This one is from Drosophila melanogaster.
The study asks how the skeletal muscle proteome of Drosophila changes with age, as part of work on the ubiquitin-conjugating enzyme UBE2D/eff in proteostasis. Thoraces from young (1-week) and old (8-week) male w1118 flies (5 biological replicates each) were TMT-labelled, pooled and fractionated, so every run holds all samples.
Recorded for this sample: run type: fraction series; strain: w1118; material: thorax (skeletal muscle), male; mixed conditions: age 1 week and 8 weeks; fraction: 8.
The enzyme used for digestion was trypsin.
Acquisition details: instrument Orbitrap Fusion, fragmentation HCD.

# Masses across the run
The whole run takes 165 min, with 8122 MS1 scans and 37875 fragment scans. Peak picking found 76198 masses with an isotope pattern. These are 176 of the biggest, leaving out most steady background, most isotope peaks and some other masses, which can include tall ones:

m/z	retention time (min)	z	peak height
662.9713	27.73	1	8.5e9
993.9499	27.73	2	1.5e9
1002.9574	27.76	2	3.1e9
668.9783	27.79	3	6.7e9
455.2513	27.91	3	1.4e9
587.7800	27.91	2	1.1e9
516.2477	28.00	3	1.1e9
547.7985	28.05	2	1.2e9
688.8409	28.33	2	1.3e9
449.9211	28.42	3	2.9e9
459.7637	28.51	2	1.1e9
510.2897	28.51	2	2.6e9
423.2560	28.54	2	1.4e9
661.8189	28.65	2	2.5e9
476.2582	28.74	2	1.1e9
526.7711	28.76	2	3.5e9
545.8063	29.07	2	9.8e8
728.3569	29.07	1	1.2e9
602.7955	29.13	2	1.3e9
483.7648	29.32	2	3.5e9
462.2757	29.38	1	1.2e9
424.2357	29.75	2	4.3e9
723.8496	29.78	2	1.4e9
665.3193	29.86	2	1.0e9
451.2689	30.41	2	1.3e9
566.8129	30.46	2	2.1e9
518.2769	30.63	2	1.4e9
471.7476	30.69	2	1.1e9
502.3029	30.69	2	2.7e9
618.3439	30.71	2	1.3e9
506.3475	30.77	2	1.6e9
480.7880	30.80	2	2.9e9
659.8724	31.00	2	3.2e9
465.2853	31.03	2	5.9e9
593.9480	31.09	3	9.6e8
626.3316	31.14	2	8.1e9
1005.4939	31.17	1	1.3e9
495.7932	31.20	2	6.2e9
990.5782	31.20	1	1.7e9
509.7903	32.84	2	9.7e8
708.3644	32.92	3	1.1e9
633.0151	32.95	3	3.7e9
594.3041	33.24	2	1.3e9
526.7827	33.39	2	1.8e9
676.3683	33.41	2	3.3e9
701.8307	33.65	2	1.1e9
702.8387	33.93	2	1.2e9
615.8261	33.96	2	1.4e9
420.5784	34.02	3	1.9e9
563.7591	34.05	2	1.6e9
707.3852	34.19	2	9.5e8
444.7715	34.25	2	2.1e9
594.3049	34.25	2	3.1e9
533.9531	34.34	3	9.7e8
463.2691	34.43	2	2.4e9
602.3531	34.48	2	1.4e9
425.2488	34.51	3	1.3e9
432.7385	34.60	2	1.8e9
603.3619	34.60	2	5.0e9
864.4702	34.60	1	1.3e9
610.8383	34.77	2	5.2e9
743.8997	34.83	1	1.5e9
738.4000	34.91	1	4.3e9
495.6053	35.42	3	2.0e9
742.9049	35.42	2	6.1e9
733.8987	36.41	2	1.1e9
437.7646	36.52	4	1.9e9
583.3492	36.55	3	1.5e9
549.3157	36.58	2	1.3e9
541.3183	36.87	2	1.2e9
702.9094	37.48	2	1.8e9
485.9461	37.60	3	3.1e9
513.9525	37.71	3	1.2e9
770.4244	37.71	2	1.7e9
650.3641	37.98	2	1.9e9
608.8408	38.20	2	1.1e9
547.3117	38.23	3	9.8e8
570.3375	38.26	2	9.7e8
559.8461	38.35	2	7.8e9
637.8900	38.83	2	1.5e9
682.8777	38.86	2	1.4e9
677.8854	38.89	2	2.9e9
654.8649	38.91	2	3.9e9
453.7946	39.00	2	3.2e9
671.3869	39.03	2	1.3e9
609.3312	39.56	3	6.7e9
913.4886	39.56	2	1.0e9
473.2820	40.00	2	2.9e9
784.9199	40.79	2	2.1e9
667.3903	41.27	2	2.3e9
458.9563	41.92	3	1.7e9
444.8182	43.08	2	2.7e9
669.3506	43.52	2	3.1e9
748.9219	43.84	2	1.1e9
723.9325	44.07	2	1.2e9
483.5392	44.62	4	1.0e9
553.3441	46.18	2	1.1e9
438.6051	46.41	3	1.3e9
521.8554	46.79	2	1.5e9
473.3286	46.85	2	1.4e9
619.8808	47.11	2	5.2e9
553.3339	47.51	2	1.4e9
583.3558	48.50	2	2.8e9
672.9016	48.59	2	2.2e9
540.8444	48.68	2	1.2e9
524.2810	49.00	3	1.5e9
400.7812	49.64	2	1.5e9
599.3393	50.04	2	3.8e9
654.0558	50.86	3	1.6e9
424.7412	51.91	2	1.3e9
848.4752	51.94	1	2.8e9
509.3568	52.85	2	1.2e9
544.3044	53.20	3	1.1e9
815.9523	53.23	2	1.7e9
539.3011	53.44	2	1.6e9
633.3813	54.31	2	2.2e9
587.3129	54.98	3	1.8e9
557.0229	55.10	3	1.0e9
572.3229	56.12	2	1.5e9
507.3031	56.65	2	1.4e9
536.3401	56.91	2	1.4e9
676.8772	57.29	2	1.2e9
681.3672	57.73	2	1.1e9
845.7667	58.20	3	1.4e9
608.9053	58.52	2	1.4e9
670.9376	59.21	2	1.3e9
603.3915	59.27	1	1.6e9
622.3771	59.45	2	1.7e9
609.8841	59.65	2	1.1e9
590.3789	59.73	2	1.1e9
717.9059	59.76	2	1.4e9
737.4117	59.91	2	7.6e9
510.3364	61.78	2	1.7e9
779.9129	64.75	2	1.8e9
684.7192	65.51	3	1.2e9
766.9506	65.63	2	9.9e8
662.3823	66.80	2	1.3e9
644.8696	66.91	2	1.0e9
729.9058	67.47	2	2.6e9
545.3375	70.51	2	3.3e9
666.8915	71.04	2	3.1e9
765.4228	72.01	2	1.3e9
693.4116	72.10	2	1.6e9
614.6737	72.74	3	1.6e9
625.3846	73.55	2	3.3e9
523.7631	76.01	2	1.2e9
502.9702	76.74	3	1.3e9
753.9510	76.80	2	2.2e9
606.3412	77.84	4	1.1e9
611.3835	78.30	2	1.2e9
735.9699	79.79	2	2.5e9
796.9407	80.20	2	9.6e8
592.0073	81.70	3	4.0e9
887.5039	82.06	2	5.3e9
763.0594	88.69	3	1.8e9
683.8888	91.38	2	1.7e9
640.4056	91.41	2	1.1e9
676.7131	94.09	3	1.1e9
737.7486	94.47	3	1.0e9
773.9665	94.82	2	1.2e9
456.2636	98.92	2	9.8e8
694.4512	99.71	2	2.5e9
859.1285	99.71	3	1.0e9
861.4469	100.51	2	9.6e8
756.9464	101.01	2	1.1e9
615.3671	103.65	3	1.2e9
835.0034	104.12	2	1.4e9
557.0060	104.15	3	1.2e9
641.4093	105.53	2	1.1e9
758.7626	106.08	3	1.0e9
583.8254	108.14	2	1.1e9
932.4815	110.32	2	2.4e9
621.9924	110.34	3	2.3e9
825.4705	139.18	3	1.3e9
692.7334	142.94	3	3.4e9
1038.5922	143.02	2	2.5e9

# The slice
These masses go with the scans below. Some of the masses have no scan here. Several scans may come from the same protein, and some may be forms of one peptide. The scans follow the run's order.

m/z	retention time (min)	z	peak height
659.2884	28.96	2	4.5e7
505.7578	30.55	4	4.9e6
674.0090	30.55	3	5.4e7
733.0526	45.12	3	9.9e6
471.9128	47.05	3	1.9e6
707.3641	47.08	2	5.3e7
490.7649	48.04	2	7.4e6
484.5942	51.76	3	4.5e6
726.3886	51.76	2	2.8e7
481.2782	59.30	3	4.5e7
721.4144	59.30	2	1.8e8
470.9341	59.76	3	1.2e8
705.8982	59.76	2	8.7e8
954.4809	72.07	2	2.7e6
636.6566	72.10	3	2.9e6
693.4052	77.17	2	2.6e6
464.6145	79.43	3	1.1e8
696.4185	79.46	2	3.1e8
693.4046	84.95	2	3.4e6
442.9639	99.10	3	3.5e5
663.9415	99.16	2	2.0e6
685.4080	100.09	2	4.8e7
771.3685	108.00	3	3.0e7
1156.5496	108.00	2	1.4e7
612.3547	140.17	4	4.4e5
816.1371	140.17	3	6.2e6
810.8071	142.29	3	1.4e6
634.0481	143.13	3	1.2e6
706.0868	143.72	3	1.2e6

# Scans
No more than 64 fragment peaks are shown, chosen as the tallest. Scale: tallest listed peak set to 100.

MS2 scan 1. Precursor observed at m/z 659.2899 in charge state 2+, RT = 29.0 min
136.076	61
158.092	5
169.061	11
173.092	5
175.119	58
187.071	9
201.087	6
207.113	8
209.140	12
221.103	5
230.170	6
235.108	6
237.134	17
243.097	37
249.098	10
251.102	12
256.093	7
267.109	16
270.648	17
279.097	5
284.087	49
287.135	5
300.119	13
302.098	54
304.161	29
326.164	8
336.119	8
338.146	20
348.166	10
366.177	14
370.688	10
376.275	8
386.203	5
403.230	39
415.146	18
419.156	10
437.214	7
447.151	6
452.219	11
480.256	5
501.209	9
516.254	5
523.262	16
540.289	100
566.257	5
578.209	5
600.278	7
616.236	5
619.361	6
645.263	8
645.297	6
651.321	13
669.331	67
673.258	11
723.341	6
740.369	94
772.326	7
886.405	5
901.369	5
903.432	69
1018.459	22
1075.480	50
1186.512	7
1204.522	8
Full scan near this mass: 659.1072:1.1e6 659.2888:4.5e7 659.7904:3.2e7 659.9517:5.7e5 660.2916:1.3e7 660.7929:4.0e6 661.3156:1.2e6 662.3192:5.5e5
Interpreted peaks:
175.119: y1
304.161: y2
403.230: y3
540.289: y4
669.331: y5
740.369: y6
370.688: y6++
903.432: y7
452.219: y7++
1018.459: y8
1075.480: y9
1204.522: y10
243.097: b2
300.119: b3
415.146: b4
578.209: b5
158.092: y1-NH3
287.135: y2-NH3
386.203: y3-NH3
523.262: y4-NH3
651.321: y5-H2O
326.164: y5-H2O++
723.341: y6-NH3
886.405: y7-NH3
1186.512: y10-H2O
169.061: int. EG-H2O
173.092: int. AE-CO
187.071: int. EG
201.087: int. AE
207.113: int. YA-CO
209.140: int. HV-CO
235.108: int. YA
237.134: int. HV
249.098: int. EH-H2O
251.102: int. DY-CO
267.109: int. EH
279.097: int. DY
284.087: int. EGD-H2O
302.098: int. EGD
336.119: int. GDY
338.146: int. AEH
348.166: int. EHV-H2O
366.177: int. EHV
437.214: int. AEHV
501.209: int. YAEH
136.076: immonium Y
Candidates: {"(+42.01)-AEGDYAEHVER": "99%"}
Source protein: Oxysterol-binding protein (Dmel\CG3860, A0A0B4LGH8)

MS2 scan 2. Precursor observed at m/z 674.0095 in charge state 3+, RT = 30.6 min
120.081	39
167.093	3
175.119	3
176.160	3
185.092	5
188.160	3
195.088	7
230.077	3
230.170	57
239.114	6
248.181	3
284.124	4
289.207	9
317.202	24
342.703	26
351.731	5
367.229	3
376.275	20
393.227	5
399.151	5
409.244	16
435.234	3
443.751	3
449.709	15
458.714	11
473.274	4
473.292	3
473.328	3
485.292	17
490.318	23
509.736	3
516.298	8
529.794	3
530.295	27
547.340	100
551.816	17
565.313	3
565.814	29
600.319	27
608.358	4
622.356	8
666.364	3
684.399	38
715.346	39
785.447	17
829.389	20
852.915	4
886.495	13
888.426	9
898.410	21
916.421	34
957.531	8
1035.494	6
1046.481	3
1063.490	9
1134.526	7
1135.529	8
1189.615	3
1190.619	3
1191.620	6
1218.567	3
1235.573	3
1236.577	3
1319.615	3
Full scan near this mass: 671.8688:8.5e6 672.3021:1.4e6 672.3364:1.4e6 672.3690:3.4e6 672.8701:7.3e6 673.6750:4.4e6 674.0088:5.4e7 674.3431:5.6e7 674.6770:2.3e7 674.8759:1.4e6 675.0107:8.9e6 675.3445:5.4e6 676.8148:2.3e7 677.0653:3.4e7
Interpreted peaks:
376.275: y1
490.318: y2
547.340: y3
684.399: y4
342.703: y4++
785.447: y5
393.227: y5++
886.495: y6
443.751: y6++
957.531: y7
317.202: b1
485.292: b3
600.319: b4
715.346: b5
829.389: b6
916.421: b7
1063.490: b8
1134.526: b9
1235.573: b10
473.292: y2-NH3
435.234: y6-NH3++
898.410: b7-H2O
289.207: a1
888.426: a7
1035.494: a8
167.093: int. HG-CO
195.088: int. HG
230.077: int. DN
239.114: int. TH
284.124: int. PAD
399.151: int. PADD
120.081: immonium F
230.170: intact tag
1135.529: b9 13C
1236.577: b10 13C
Candidates: {"(+229.16)-SPADDNSFATTHGNK(+229.16)": "99%"}
Source protein: GH08457p (Dmel\CG9628, Q9VUF9)

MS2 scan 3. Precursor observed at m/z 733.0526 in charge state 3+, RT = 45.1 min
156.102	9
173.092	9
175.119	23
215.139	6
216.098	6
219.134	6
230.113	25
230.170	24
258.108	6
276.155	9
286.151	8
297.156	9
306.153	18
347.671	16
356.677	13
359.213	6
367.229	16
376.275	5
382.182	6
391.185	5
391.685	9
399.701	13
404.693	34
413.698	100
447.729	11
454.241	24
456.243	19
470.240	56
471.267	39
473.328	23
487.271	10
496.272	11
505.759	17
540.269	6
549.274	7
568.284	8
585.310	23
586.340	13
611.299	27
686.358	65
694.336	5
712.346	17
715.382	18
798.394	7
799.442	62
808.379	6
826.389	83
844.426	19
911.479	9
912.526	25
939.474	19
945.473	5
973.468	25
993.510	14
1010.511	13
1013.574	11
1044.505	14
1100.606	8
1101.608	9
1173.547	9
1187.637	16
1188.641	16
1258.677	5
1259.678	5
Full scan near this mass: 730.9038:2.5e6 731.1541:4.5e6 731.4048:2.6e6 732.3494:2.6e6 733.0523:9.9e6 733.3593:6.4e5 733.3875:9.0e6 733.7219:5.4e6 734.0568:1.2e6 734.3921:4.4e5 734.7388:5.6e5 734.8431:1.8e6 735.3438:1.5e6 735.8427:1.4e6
Interpreted peaks:
175.119: y1
471.267: y4
585.310: y5
686.358: y6
799.442: y7
912.526: y8
1013.574: y9
1100.606: y10
1187.637: y11
1258.677: y12
367.229: b1
496.272: b2
611.299: b3
306.153: b3++
712.346: b4
356.677: b4++
826.389: b5
413.698: b5++
939.474: b6
470.240: b6++
1010.511: b7
505.759: b7++
549.274: b8++
286.151: y2-NH3
454.241: y4-NH3
568.284: y5-NH3
694.336: b4-H2O
347.671: b4-H2O++
808.379: b5-H2O
404.693: b5-H2O++
540.269: b8-H2O++
798.394: a5
911.479: a6
215.139: int. TL
216.098: int. TN
297.156: int. PAQ
230.170: intact tag
1101.608: y10 13C
1188.641: y11 13C
1259.678: y12 13C
Candidates: {"(+229.16)-HEDTNLASSTLITNPAQR": "99%"}
Source protein: Kurtz arrestin (krz, Q9V393)

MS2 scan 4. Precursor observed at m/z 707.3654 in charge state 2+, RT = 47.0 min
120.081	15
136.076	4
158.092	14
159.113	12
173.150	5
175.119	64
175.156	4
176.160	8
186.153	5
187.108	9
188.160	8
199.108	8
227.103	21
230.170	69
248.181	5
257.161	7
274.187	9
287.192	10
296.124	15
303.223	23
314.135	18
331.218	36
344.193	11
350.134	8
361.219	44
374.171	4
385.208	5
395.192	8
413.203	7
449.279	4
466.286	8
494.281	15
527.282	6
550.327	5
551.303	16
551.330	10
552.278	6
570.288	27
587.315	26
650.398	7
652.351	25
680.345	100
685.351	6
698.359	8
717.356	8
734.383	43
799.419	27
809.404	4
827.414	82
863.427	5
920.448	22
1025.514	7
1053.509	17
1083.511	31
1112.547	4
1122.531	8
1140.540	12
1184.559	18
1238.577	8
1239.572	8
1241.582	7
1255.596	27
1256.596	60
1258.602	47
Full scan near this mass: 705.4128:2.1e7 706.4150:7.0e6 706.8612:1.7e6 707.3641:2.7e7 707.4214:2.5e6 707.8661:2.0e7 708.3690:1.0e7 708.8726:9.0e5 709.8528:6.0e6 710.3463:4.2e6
Interpreted peaks:
175.119: y1
274.187: y2
361.219: y3
587.315: y5
734.383: y6
863.427: y7
920.448: y8
1083.511: y9
331.218: b1
494.281: b2
551.303: b3
680.345: b4
827.414: b5
1053.509: b7
1140.540: b8
158.092: y1-NH3
257.161: y2-NH3
344.193: y3-NH3
570.288: y5-NH3
717.356: y6-NH3
809.404: b5-H2O
1122.531: b8-H2O
303.223: a1
466.286: a2
652.351: a4
799.419: a5
1025.514: a7
1112.547: a8
698.359: prec-H2O++
159.113: int. SV-CO
187.108: int. SV
199.108: int. PE-CO
227.103: int. PE
296.124: int. PES-H2O
314.135: int. PES
350.134: int. YGE
374.171: int. EFP
413.203: int. PESV
120.081: immonium F
136.076: immonium Y
230.170: intact tag
Candidates: {"(+229.16)-TYGEFPESVR": "99%"}
Source protein: Eukaryotic translation initiation factor 4C (eIF1A, Q9NJB4)

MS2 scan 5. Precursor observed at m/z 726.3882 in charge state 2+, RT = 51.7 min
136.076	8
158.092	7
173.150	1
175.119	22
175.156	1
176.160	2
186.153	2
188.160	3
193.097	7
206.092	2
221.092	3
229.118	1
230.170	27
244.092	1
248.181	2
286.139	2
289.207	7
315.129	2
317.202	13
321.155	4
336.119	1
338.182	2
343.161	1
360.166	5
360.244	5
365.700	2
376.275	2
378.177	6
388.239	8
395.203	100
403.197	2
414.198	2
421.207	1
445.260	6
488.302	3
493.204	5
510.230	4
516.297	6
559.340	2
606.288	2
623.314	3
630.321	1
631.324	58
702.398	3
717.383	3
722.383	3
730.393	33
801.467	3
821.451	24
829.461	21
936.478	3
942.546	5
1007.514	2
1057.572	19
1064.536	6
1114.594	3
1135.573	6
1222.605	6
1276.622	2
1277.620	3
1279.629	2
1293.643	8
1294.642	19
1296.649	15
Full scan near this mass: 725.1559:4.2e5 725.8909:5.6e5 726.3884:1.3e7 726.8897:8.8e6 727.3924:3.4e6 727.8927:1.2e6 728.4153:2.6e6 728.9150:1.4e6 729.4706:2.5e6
Interpreted peaks:
175.119: y1
338.182: y2
395.203: y3
510.230: y4
623.314: y5
722.383: y6
821.451: y7
936.478: y8
1007.514: y9
1064.536: y10
1135.573: y11
317.202: b1
388.239: b2
445.260: b3
516.297: b4
631.324: b5
730.393: b6
829.461: b7
942.546: b8
1057.572: b9
1114.594: b10
158.092: y1-NH3
321.155: y2-NH3
378.177: y3-NH3
493.204: y4-NH3
606.288: y5-NH3
289.207: a1
360.244: a2
488.302: a4
702.398: a6
801.467: a7
717.383: prec-H2O++
193.097: int. GY-CO
221.092: int. GY
229.118: int. LD
244.092: int. GAD
286.139: int. ADV
315.129: int. AGAD
336.119: int. DGY
343.161: int. GADV
136.076: immonium Y
230.170: intact tag
Candidates: {"(+229.16)-SAGADVVLDGYR": "99%"}
Source protein: Probable cytochrome P450 12c1, mitochondrial (Cyp12c1, Q9VVR9)

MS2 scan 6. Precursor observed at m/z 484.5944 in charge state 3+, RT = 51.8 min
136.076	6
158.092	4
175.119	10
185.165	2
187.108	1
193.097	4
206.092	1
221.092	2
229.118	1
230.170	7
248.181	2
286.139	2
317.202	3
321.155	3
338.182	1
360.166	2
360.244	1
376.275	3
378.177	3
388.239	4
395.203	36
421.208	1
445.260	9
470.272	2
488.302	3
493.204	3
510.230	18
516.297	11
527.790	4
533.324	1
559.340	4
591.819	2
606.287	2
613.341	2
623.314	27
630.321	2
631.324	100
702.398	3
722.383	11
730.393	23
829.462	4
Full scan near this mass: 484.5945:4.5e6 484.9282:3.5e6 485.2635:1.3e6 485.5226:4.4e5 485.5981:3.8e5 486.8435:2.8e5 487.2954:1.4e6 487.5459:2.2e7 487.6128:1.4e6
Same neutral mass as scan 5, in a different charge state and at about the same time. Shared peaks include that scan's b6, b7, y1, y2, y3, y4, y5 and y6.
Interpreted peaks:
175.119: y1
338.182: y2
395.203: y3
510.230: y4
623.314: y5
722.383: y6
317.202: b1
388.239: b2
445.260: b3
516.297: b4
631.324: b5
730.393: b6
829.462: b7
158.092: y1-NH3
321.155: y2-NH3
378.177: y3-NH3
493.204: y4-NH3
606.287: y5-NH3
360.244: a2
488.302: a4
702.398: a6
193.097: int. GY-CO
221.092: int. GY
229.118: int. LD
286.139: int. ADV
136.076: immonium Y
230.170: intact tag
Candidates: {"(+229.16)-SAGADVVLDGYR": "99%"}
Source protein: Probable cytochrome P450 12c1, mitochondrial (Cyp12c1, Q9VVR9)

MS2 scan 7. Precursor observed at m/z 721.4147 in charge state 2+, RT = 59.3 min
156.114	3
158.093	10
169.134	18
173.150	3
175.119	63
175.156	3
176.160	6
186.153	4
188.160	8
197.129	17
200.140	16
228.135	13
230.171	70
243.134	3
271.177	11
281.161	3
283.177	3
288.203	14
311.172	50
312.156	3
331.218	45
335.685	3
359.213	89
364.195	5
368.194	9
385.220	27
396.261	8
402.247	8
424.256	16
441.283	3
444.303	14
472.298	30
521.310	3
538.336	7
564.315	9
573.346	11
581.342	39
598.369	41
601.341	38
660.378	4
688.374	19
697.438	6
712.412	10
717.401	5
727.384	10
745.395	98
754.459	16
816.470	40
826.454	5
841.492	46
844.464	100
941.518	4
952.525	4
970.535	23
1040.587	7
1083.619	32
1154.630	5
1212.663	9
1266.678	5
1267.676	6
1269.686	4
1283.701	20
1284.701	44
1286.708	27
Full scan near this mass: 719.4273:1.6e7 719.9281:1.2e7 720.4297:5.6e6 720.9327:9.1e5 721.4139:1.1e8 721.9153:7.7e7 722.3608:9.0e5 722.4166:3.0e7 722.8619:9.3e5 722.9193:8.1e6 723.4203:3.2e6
Interpreted peaks:
175.119: y1
288.203: y2
402.247: y3
598.369: y5
697.438: y6
754.459: y7
841.492: y8
970.535: y9
1083.619: y10
359.213: b1
472.298: b2
601.341: b3
688.374: b4
745.395: b5
844.464: b6
941.518: b7
1040.587: b8
1154.630: b9
158.093: y1-NH3
271.177: y2-NH3
385.220: y3-NH3
581.342: y5-NH3
952.525: y9-H2O
727.384: b5-H2O
826.454: b6-H2O
331.218: a1
444.303: a2
573.346: a3
660.378: a4
717.401: a5
816.470: a6
712.412: prec-H2O++
169.134: int. VP-CO
197.129: int. VP
200.140: int. NL-CO
228.135: int. NL
243.134: int. LE
311.172: int. PVN
424.256: int. PVNL
230.171: intact tag
Candidates: {"(+229.16)-ELESGVPVNLR": "99%"}
Source protein: Thioredoxin-like protein TXL (Txl, Q7KMR7)

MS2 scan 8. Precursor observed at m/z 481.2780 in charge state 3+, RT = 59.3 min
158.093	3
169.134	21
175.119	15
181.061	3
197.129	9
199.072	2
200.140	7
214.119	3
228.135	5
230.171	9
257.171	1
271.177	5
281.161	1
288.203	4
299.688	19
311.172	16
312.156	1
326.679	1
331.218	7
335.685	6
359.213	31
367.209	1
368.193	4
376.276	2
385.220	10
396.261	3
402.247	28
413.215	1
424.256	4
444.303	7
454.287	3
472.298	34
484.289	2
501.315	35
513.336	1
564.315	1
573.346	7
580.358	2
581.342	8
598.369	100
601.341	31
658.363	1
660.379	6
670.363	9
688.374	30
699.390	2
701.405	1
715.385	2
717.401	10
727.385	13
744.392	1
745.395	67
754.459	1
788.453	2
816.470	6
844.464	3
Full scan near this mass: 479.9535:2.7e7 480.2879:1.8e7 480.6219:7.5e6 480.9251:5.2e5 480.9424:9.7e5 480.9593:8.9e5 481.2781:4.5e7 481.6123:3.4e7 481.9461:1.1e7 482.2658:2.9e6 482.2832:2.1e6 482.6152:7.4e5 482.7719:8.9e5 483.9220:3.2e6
The same neutral mass as scan 7, at another charge and at about the same time. Recurring here: that scan's b4, b5, b6, y1, y2, y3, y5 and y7.
Interpreted peaks:
175.119: y1
288.203: y2
402.247: y3
501.315: y4
598.369: y5
299.688: y5++
754.459: y7
359.213: b1
472.298: b2
601.341: b3
688.374: b4
745.395: b5
844.464: b6
158.093: y1-NH3
271.177: y2-NH3
385.220: y3-NH3
484.289: y4-NH3
581.342: y5-NH3
454.287: b2-H2O
670.363: b4-H2O
727.385: b5-H2O
331.218: a1
444.303: a2
573.346: a3
660.379: a4
717.401: a5
816.470: a6
169.134: int. VP-CO
197.129: int. VP
200.140: int. NL-CO
214.119: int. VN
228.135: int. NL
311.172: int. PVN
424.256: int. PVNL
230.171: intact tag
Candidates: {"(+229.16)-ELESGVPVNLR": "99%"}
Source protein: Thioredoxin-like protein TXL (Txl, Q7KMR7)

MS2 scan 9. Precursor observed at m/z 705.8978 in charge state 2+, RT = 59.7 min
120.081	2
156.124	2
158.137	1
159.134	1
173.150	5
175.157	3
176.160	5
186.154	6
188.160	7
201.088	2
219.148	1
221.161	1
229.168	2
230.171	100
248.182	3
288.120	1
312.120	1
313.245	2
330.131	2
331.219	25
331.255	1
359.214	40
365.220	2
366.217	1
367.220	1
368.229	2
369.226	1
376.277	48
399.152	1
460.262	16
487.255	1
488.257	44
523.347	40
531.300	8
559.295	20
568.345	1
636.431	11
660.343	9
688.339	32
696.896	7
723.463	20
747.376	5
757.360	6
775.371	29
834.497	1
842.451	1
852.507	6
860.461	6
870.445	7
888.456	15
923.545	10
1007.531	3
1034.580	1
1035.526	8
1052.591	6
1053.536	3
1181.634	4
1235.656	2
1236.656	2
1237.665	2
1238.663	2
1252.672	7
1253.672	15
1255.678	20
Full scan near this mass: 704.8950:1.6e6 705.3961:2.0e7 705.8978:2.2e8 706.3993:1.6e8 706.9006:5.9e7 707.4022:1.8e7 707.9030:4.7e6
Interpreted peaks:
376.277: y1
523.347: y2
636.431: y3
723.463: y4
852.507: y5
923.545: y6
1052.591: y7
359.214: b1
488.257: b2
559.295: b3
688.339: b4
775.371: b5
888.456: b6
1035.526: b7
834.497: y5-H2O
1034.580: y7-H2O
757.360: b5-H2O
870.445: b6-H2O
331.219: a1
460.262: a2
531.300: a3
660.343: a4
747.376: a5
860.461: a6
1007.531: a7
696.896: prec-H2O++
201.088: int. EA
288.120: int. AES
312.120: int. EAE-H2O
330.131: int. EAE
120.081: immonium F
230.171: intact tag
Candidates: {"(+229.16)-EEAESLFK(+229.16)": "99%"}
Source protein: Lipid storage droplets surface-binding protein 1 (Lsd-1, Q9VCI3)

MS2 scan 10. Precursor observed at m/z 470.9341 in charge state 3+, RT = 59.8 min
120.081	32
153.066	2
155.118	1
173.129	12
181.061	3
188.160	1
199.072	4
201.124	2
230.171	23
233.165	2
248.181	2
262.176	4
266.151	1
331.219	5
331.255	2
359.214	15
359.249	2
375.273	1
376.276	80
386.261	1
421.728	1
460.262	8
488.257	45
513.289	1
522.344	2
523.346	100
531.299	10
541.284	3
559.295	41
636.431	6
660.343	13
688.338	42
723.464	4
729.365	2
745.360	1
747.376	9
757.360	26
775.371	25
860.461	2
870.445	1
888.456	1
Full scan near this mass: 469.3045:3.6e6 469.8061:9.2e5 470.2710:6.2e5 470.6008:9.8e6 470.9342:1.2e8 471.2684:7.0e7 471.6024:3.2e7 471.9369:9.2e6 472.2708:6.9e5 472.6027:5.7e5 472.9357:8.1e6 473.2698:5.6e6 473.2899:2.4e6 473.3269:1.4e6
The same neutral mass as scan 9, at another charge and at about the same time. Shared peaks include that scan's b3, b4, b5, b6, y1, y2, y3 and y4.
Interpreted peaks:
376.276: y1
523.346: y2
262.176: y2++
636.431: y3
723.464: y4
359.214: b1
488.257: b2
559.295: b3
688.338: b4
775.371: b5
888.456: b6
359.249: y1-NH3
541.284: b3-H2O
757.360: b5-H2O
870.445: b6-H2O
331.219: a1
460.262: a2
531.299: a3
660.343: a4
747.376: a5
860.461: a6
173.129: int. SL-CO
201.124: int. SL
120.081: immonium F
230.171: intact tag
Candidates: {"(+229.16)-EEAESLFK(+229.16)": "99%"}
Source protein: Lipid storage droplets surface-binding protein 1 (Lsd-1, Q9VCI3)

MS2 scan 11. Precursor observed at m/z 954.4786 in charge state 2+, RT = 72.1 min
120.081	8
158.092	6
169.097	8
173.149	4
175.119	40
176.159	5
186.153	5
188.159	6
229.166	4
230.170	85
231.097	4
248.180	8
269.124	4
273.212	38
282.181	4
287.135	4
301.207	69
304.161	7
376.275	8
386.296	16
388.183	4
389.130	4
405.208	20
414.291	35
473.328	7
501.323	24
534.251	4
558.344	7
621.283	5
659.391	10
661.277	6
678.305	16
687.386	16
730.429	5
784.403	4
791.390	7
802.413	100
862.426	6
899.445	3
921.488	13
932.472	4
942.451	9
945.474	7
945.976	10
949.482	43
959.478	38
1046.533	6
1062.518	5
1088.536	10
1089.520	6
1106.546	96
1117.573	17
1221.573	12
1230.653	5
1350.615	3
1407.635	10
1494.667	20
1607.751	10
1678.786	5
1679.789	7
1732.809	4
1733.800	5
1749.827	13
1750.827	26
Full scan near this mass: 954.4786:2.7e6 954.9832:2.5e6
Interpreted peaks:
175.119: y1
304.161: y2
405.208: y3
534.251: y4
621.283: y5
678.305: y6
791.390: y7
862.426: y8
959.478: y9
1106.546: y10
1221.573: y11
1350.615: y12
1407.635: y13
1494.667: y14
1607.751: y15
301.207: b1
414.291: b2
501.323: b3
558.344: b4
687.386: b5
802.413: b6
949.482: b7
1046.533: b8
1117.573: b9
1230.653: b10
158.092: y1-NH3
287.135: y2-NH3
388.183: y3-NH3
661.277: y6-NH3
942.451: y9-NH3
1088.536: y10-H2O
1089.520: y10-NH3
784.403: b6-H2O
273.212: a1
386.296: a2
473.328: a3
659.391: a5
921.488: a7
945.474: prec-H2O++
169.097: int. PA
231.097: int. ET
282.181: int. PAL
389.130: int. SGED
120.081: immonium F
230.170: intact tag
945.976: prec-H2O++ 13C
Candidates: {"(+229.16)-ALSGEDFPALGSETER": "99%"}
Source protein: Eukaryotic translation initiation factor 2D (eIF2D, Q9NG60)

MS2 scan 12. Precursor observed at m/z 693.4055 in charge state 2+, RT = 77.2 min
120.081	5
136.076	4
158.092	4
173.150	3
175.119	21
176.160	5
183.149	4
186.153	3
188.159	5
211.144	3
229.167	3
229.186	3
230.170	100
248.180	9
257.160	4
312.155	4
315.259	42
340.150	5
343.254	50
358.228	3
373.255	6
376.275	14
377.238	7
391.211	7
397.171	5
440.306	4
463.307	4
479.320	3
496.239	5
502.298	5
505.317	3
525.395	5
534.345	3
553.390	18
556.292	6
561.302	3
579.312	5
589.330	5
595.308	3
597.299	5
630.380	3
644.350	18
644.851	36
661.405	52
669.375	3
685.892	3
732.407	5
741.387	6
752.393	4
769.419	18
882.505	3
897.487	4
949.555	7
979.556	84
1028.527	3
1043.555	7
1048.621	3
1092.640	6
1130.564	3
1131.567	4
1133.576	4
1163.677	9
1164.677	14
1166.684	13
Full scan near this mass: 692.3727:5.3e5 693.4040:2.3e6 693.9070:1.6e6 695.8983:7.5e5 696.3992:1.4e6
Interpreted peaks:
175.119: y1
373.255: y3
502.298: y4
589.330: y5
1043.555: y9
343.254: b1
440.306: b2
553.390: b3
158.092: y1-NH3
257.160: y2-NH3
769.419: y7-CH4SO
882.505: y8-CH4SO
979.556: y9-CH4SO
949.555: b7-CH4SO
1048.621: b8-CH4SO
315.259: a1
525.395: a3
661.405: prec-CH4SO++
230.170: intact tag
Candidates: {"(+229.16)-LPLPM(+15.99)SEVVR": "99%"}
Source protein: E1 ubiquitin-activating enzyme (Uba1, Q8T0L3)

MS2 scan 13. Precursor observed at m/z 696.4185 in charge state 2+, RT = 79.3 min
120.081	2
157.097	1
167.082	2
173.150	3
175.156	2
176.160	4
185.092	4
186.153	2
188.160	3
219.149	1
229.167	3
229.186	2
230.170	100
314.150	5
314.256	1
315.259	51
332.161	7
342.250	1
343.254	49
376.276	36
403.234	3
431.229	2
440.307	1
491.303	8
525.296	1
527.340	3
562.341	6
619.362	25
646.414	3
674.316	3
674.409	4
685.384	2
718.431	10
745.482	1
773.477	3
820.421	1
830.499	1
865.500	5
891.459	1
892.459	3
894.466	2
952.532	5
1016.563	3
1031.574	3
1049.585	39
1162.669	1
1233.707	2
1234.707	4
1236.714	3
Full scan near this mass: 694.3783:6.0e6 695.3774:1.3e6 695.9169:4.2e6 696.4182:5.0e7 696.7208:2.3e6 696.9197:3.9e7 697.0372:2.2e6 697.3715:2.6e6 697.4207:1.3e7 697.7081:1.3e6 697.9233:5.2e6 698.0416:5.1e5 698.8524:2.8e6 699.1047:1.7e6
Interpreted peaks:
376.276: y1
491.303: y2
562.341: y3
619.362: y4
718.431: y5
865.500: y6
952.532: y7
1049.585: y8
525.296: y8++
343.254: b1
440.307: b2
527.340: b3
674.409: b4
773.477: b5
830.499: b6
1016.563: b8
1031.574: y8-H2O
315.259: a1
646.414: a4
745.482: a5
157.097: int. VG
167.082: int. PS-H2O
185.092: int. PS
314.150: int. PSF-H2O
332.161: int. PSF
431.229: int. PSFV
120.081: immonium F
230.170: intact tag
Candidates: {"(+229.16)-IPSFVGADK(+229.16)": "99%"}
Source protein: LD30155p (lost, Q9VN21)

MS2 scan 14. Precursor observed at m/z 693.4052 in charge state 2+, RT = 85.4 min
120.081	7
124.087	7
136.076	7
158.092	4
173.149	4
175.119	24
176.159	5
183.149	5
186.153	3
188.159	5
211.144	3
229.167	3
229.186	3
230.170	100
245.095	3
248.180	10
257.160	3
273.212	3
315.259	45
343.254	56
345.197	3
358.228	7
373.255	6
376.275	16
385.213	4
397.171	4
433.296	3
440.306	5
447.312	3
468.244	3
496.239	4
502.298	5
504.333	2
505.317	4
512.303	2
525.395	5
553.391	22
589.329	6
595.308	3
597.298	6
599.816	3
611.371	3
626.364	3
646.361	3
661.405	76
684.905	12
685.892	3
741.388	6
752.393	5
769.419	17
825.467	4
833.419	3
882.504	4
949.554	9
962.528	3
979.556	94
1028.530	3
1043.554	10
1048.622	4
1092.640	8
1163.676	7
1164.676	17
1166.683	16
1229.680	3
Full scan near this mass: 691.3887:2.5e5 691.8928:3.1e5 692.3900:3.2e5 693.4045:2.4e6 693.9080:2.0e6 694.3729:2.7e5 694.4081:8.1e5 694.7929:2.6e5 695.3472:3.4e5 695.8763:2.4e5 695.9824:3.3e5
The same precursor as scan 12, but 8 min later. The peaks in common include that scan's b1, b2, b3, y1, y3, y4, y5 and y9.
Interpreted peaks:
175.119: y1
373.255: y3
502.298: y4
589.329: y5
833.419: y7
1043.554: y9
343.254: b1
440.306: b2
553.391: b3
158.092: y1-NH3
257.160: y2-NH3
769.419: y7-CH4SO
882.504: y8-CH4SO
979.556: y9-CH4SO
949.554: b7-CH4SO
1048.622: b8-CH4SO
315.259: a1
525.395: a3
661.405: prec-CH4SO++
230.170: intact tag
Candidates: {"(+229.16)-LPLPM(+15.99)SEVVR": "99%"}
Source protein: E1 ubiquitin-activating enzyme (Uba1, Q8T0L3)

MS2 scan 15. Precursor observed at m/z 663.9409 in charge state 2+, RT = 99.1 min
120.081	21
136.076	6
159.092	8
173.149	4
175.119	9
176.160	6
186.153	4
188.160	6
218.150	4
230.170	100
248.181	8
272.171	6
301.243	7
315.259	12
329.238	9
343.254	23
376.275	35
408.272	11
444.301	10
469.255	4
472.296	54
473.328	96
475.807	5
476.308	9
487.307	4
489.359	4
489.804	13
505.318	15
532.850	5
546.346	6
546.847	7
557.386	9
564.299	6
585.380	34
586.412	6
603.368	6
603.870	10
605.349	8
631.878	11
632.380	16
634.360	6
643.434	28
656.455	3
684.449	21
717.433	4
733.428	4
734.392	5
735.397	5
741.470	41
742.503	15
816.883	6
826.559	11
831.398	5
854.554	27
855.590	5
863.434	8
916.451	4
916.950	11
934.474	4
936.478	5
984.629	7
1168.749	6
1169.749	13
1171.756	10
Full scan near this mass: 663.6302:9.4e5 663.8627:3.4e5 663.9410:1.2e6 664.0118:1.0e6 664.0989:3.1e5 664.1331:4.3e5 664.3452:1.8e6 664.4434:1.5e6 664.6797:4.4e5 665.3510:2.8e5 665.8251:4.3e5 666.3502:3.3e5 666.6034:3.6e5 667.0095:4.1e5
Interpreted peaks:
376.275: y1
473.328: y2
586.412: y3
643.434: y4
742.503: y5
855.590: y6
984.629: y7
343.254: b1
472.296: b2
585.380: b3
684.449: b4
741.470: b5
854.554: b6
315.259: a1
444.301: a2
557.386: a3
656.455: a4
826.559: a6
230.170: intact tag
Candidates: {"(+229.16)-LEIVGLPK(+229.16)": "99%"}
Source protein: Tyrosine-protein kinase hopscotch (hop, Q24592)

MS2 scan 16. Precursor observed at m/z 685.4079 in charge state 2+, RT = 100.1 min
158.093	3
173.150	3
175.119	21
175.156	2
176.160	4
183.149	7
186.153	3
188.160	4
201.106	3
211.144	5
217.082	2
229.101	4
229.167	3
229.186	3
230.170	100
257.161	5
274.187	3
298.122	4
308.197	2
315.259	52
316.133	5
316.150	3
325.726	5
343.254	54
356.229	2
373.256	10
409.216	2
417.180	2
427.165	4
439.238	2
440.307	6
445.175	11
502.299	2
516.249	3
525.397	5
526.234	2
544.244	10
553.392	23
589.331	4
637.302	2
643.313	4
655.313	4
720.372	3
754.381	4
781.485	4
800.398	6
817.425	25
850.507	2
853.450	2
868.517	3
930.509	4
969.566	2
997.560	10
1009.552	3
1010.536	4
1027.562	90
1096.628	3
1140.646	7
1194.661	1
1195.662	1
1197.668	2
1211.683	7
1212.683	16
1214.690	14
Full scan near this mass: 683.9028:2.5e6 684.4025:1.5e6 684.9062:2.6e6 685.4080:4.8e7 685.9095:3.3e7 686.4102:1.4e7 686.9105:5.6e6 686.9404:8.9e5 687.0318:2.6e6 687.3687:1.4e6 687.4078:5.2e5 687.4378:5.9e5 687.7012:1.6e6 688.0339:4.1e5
Against scan 14, the neutral mass is about 15.99 Da lighter. Shared peaks include scan 14's b1, b2, b3, y1, y3, y4 and y5. Moved by the same mass: scan 14's y7 to 817.425, y9 to 1027.562.
Interpreted peaks:
175.119: y1
274.187: y2
373.256: y3
502.299: y4
589.331: y5
720.372: y6
817.425: y7
409.216: y7++
930.509: y8
1027.562: y9
343.254: b1
440.307: b2
553.392: b3
781.485: b5
868.517: b6
997.560: b7
1096.628: b8
158.093: y1-NH3
257.161: y2-NH3
356.229: y3-NH3
800.398: y7-NH3
1009.552: y9-H2O
1010.536: y9-NH3
850.507: b6-H2O
315.259: a1
525.397: a3
969.566: a7
183.149: int. PL-CO
201.106: int. PM-CO
211.144: int. PL
217.082: int. SE
229.101: int. PM
298.122: int. PMS-H2O
308.197: int. PLP
316.133: int. PMS
316.150: int. SEV
439.238: int. PLPM
445.175: int. PMSE
544.244: int. PMSEV
643.313: int. PMSEVV
655.313: int. PLPMSE
230.170: intact tag
Candidates: {"(+229.16)-LPLPMSEVVR": "99%"}
Source protein: E1 ubiquitin-activating enzyme (Uba1, Q8T0L3)

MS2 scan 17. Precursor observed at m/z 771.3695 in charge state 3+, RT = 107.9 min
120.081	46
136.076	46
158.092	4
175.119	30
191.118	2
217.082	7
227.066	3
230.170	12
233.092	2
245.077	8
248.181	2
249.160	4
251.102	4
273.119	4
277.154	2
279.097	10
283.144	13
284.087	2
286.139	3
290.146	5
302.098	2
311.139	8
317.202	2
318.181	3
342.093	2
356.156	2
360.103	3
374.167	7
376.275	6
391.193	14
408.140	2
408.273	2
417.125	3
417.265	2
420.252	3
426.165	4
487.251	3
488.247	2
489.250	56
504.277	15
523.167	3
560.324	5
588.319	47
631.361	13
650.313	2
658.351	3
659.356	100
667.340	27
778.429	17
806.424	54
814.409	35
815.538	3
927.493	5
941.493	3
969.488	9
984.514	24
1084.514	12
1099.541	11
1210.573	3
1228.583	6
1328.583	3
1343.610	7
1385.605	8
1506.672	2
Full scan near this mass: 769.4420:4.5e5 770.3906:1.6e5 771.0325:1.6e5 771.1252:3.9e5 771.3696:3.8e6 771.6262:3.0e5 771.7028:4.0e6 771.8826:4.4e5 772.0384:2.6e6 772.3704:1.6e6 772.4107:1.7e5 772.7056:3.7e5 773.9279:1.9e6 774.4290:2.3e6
Interpreted peaks:
175.119: y1
290.146: y2
391.193: y3
504.277: y4
667.340: y5
814.409: y6
927.493: y7
984.514: y8
1099.541: y9
1228.583: y10
1343.610: y11
1506.672: y12
317.202: b1
489.250: b3
588.319: b4
659.356: b5
806.424: b6
969.488: b7
1084.514: b8
1328.583: b10
1385.605: b11
158.092: y1-NH3
273.119: y2-NH3
374.167: y3-NH3
487.251: y4-NH3
650.313: y5-NH3
1210.573: y10-H2O
560.324: a4
631.361: a5
778.429: a6
941.493: a7
217.082: int. TD
227.066: int. DE-H2O
245.077: int. DE
249.160: int. YI-CO
251.102: int. YD-CO
277.154: int. YI
279.097: int. YD
283.144: int. FY-CO
284.087: int. EDG-H2O
286.139: int. DVA
302.098: int. EDG
311.139: int. FY
318.181: int. VAF
342.093: int. DED-H2O
360.103: int. DED
408.140: int. YDE
417.125: int. DEDG
426.165: int. FYD
523.167: int. YDED
120.081: immonium F
136.076: immonium Y
230.170: intact tag
Candidates: {"(+229.16)-SGDVAFYDEDGLFYITDR": "99%"}
Source protein: Luciferin 4-monooxygenase (pdgy, Q9VXZ8)

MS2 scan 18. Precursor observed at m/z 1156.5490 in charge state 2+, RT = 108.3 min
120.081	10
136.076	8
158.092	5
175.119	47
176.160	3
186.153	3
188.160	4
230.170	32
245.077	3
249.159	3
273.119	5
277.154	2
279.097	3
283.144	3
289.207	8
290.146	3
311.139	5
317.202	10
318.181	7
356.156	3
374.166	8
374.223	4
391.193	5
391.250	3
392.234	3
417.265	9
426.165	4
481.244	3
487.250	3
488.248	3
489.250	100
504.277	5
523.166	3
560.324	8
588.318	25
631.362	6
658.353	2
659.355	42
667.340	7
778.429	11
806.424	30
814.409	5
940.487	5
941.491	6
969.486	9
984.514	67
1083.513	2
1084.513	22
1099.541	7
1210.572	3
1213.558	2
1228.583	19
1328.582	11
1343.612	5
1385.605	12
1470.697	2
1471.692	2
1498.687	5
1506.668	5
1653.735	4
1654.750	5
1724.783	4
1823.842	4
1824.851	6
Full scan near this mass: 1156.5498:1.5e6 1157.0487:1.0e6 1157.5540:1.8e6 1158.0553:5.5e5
Same neutral mass as scan 17, in a different charge state and at about the same time. Shared peaks include scan 17's y4, y5, y6, y8, y9, y10, y11 and y12.
Interpreted peaks:
175.119: y1
290.146: y2
391.193: y3
504.277: y4
667.340: y5
814.409: y6
984.514: y8
1099.541: y9
1228.583: y10
1343.612: y11
1506.668: y12
1653.735: y13
1724.783: y14
1823.842: y15
317.202: b1
374.223: b2
489.250: b3
588.318: b4
659.355: b5
806.424: b6
969.486: b7
1084.513: b8
1213.558: b9
1328.582: b10
1385.605: b11
1498.687: b12
158.092: y1-NH3
273.119: y2-NH3
374.166: y3-NH3
487.250: y4-NH3
1210.572: y10-H2O
289.207: a1
560.324: a4
631.362: a5
778.429: a6
941.491: a7
1470.697: a12
245.077: int. DE
249.159: int. YI-CO
277.154: int. YI
279.097: int. YD
283.144: int. FY-CO
311.139: int. FY
318.181: int. VAF
426.165: int. FYD
481.244: int. VAFY
523.166: int. YDED
120.081: immonium F
136.076: immonium Y
230.170: intact tag
1471.692: a12 13C
1654.750: y13 13C
1824.851: y15 13C
Candidates: {"(+229.16)-SGDVAFYDEDGLFYITDR": "99%"}
Source protein: Luciferin 4-monooxygenase (pdgy, Q9VXZ8)

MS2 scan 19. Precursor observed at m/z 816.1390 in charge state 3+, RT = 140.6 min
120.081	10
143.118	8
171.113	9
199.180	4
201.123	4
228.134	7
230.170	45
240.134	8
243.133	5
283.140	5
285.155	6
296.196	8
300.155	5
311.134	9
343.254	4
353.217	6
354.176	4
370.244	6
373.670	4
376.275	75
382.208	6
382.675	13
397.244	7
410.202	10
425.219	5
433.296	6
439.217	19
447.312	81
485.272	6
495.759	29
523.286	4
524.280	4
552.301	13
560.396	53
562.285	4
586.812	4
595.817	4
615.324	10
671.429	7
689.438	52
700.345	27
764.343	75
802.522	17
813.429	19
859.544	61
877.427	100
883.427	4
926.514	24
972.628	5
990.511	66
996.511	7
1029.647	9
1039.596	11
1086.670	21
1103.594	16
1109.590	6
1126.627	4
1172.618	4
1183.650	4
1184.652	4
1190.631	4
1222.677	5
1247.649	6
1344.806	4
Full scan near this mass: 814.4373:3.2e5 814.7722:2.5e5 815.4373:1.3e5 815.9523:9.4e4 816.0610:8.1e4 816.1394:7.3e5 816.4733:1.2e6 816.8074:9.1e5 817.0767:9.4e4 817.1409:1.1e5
Interpreted peaks:
376.275: y1
447.312: y2
560.396: y3
689.438: y4
802.522: y5
859.544: y6
972.628: y7
1029.647: y8
1086.670: y9
562.285: b3
764.343: b5
877.427: b6
990.511: b7
1103.594: b8
1190.631: b9
1247.649: b10
671.429: y4-H2O
700.345: b5-CH4SO
813.429: b6-CH4SO
926.514: b7-CH4SO
1039.596: b8-CH4SO
1126.627: b9-CH4SO
1172.618: b9-H2O
1183.650: b10-CH4SO
143.118: int. GL-CO
171.113: int. GL
201.123: int. LS
228.134: int. GLG
243.133: int. LE
285.155: int. GLGG
300.155: int. GLE
230.170: intact tag
1184.652: b10-CH4SO 13C
Candidates: {"(+229.16)-M(+15.99)ANSDILLSGLGGLGLEIAK(+229.16)": "99%"}
Source protein: E1 ubiquitin-activating enzyme (Uba1, Q8T0L3)

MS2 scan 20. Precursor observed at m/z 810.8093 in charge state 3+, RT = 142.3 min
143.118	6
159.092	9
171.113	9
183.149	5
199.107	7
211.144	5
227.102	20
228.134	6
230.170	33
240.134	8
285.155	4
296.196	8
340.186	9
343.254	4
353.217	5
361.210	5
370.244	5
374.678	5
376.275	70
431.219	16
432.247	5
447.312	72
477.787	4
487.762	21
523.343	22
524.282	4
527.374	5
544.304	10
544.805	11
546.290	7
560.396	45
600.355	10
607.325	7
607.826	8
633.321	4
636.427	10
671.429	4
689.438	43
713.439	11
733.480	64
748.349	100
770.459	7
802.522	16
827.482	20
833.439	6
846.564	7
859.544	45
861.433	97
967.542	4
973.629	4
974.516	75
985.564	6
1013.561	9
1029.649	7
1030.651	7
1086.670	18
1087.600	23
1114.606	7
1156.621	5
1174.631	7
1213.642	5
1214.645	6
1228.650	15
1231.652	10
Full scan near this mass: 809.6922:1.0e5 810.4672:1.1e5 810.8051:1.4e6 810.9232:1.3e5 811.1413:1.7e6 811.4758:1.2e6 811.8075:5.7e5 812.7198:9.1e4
Against scan 19, the neutral mass is about 15.99 Da lighter. Shared peaks include scan 19's y1, y2, y3, y4, y5, y6, y8 and y9. Shifted by that mass: scan 19's b3 to 546.290, b5 to 748.349, b6 to 861.433, b7 to 974.516, b8 to 1087.600.
Interpreted peaks:
376.275: y1
447.312: y2
560.396: y3
689.438: y4
802.522: y5
859.544: y6
1029.649: y8
1086.670: y9
361.210: b1
432.247: b2
546.290: b3
633.321: b4
748.349: b5
861.433: b6
974.516: b7
1087.600: b8
1174.631: b9
1231.652: b10
671.429: y4-H2O
1156.621: b9-H2O
1213.642: b10-H2O
833.439: a6
143.118: int. GL-CO
171.113: int. GL
228.134: int. GLG
285.155: int. GLGG
230.170: intact tag
1030.651: y8 13C
1214.645: b10-H2O 13C
Candidates: {"(+229.16)-MANSDILLSGLGGLGLEIAK(+229.16)": "99%"}
Source protein: E1 ubiquitin-activating enzyme (Uba1, Q8T0L3)

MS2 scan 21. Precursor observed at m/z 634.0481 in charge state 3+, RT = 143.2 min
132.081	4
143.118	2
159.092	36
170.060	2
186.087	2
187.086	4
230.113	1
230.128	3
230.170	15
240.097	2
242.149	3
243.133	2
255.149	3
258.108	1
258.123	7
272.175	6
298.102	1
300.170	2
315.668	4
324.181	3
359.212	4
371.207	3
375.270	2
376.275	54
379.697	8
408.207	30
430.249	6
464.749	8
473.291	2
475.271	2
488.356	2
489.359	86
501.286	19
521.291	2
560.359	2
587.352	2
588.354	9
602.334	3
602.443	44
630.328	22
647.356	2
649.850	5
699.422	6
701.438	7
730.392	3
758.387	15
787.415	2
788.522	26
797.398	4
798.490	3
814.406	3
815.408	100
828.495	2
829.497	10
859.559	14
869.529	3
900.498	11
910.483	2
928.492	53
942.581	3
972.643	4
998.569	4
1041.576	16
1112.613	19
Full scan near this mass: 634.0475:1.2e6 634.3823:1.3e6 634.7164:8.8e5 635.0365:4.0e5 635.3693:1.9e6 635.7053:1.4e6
Interpreted peaks:
376.275: y1
489.359: y2
602.443: y3
788.522: y4
859.559: y5
972.643: y6
359.212: b1
430.249: b2
501.286: b3
630.328: b4
758.387: b5
815.408: b6
928.492: b7
1041.576: b8
1112.613: b9
797.398: b6-H2O
910.483: b7-H2O
473.291: a3
602.334: a4
730.392: a5
787.415: a6
900.498: a7
186.087: int. QG
230.113: int. EQ-CO
230.128: int. AW-CO
240.097: int. EQ-H2O
258.108: int. EQ
258.123: int. AW
272.175: int. WL-CO
300.170: int. WL
371.207: int. LAW
159.092: immonium W
230.170: intact tag
Candidates: {"(+229.16)-EAAEQGLLAWLLK(+229.16)": "99%"}
Source protein: LD41978p (Dmel\CG11964, Q9VHJ7)

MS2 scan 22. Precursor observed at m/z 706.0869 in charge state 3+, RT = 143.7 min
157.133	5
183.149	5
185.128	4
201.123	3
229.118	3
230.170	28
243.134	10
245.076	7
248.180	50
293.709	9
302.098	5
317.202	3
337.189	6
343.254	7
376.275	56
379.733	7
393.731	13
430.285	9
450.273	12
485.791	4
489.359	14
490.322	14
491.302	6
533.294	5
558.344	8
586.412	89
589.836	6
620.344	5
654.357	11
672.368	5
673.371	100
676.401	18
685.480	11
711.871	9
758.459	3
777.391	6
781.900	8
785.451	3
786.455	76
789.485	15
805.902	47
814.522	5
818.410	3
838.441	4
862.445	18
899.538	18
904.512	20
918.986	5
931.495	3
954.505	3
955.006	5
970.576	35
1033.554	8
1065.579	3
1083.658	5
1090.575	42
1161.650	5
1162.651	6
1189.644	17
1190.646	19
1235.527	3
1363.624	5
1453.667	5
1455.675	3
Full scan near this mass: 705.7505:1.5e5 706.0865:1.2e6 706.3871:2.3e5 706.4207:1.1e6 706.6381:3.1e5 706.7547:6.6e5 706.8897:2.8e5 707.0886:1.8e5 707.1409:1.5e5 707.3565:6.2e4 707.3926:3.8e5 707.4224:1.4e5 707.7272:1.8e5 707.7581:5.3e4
Interpreted peaks:
376.275: y1
489.359: y2
586.412: y3
293.709: y3++
685.480: y4
814.522: y5
343.254: b1
490.322: b2
676.401: b3
789.485: b4
904.512: b5
1033.554: b6
1090.575: b7
1189.644: b8
1161.650: a8
302.098: int. DEG
230.170: intact tag
1162.651: a8 13C
1190.646: b8 13C
Candidates: {"(+229.16)-LFWIDEGVLEVPIK(+229.16)": "99%"}
Source protein: Megalin, isoform A (mgl, A8JTM7)

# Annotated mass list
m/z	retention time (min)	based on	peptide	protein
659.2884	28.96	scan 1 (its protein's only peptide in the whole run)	(+42.01)-AEGDYAEHVER	Oxysterol-binding protein (A0A0B4LGH8) (rests on one peptide)
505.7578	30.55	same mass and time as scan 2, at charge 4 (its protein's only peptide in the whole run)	(+229.16)-SPADDNSFATTHGNK(+229.16)	GH08457p (Q9VUF9) (rests on one peptide)
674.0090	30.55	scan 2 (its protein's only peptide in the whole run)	(+229.16)-SPADDNSFATTHGNK(+229.16)	GH08457p (Q9VUF9) (rests on one peptide)
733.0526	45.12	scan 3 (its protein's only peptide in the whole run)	(+229.16)-HEDTNLASSTLITNPAQR	krz (rests on one peptide)
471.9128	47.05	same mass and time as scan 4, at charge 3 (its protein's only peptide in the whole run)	(+229.16)-TYGEFPESVR	eIF1A (rests on one peptide)
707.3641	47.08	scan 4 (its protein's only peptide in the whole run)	(+229.16)-TYGEFPESVR	eIF1A (rests on one peptide)
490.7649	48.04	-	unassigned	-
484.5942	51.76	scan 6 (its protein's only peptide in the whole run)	(+229.16)-SAGADVVLDGYR	Cyp12c1 (rests on one peptide)
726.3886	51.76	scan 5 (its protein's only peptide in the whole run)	(+229.16)-SAGADVVLDGYR	Cyp12c1 (rests on one peptide)
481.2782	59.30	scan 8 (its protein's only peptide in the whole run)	(+229.16)-ELESGVPVNLR	Txl (rests on one peptide)
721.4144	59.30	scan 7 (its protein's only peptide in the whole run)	(+229.16)-ELESGVPVNLR	Txl (rests on one peptide)
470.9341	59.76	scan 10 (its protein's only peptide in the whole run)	(+229.16)-EEAESLFK(+229.16)	Lsd-1 (rests on one peptide)
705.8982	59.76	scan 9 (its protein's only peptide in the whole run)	(+229.16)-EEAESLFK(+229.16)	Lsd-1 (rests on one peptide)
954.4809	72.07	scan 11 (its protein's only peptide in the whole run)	(+229.16)-ALSGEDFPALGSETER	eIF2D (rests on one peptide)
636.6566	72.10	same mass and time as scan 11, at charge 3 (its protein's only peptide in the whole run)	(+229.16)-ALSGEDFPALGSETER	eIF2D (rests on one peptide)
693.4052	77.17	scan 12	(+229.16)-LPLPM(+15.99)SEVVR	Uba1
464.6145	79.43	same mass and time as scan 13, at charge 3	(+229.16)-IPSFVGADK(+229.16)	lost
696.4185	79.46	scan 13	(+229.16)-IPSFVGADK(+229.16)	lost
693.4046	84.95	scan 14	(+229.16)-LPLPM(+15.99)SEVVR	Uba1
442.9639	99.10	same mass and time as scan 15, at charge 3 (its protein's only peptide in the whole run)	(+229.16)-LEIVGLPK(+229.16)	hop (rests on one peptide)
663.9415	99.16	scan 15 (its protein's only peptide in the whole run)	(+229.16)-LEIVGLPK(+229.16)	hop (rests on one peptide)
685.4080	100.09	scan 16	(+229.16)-LPLPMSEVVR	Uba1
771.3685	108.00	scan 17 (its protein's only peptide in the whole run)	(+229.16)-SGDVAFYDEDGLFYITDR	pdgy (rests on one peptide)
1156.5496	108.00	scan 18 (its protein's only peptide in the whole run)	(+229.16)-SGDVAFYDEDGLFYITDR	pdgy (rests on one peptide)
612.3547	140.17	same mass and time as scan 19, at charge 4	(+229.16)-M(+15.99)ANSDILLSGLGGLGLEIAK(+229.16)	Uba1
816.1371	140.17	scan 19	(+229.16)-M(+15.99)ANSDILLSGLGGLGLEIAK(+229.16)	Uba1
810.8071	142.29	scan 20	(+229.16)-MANSDILLSGLGGLGLEIAK(+229.16)	Uba1
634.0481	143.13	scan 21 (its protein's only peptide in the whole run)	(+229.16)-EAAEQGLLAWLLK(+229.16)	LD41978p (Q9VHJ7) (rests on one peptide)
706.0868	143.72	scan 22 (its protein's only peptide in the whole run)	(+229.16)-LFWIDEGVLEVPIK(+229.16)	mgl (rests on one peptide)

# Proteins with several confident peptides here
- Scans 12, 14, 16, 19 and 20: 2 peptides of E1 ubiquitin-activating enzyme (Uba1, Q8T0L3). These scans cover residues 215-234 and 1144-1153 of its 1191 residues.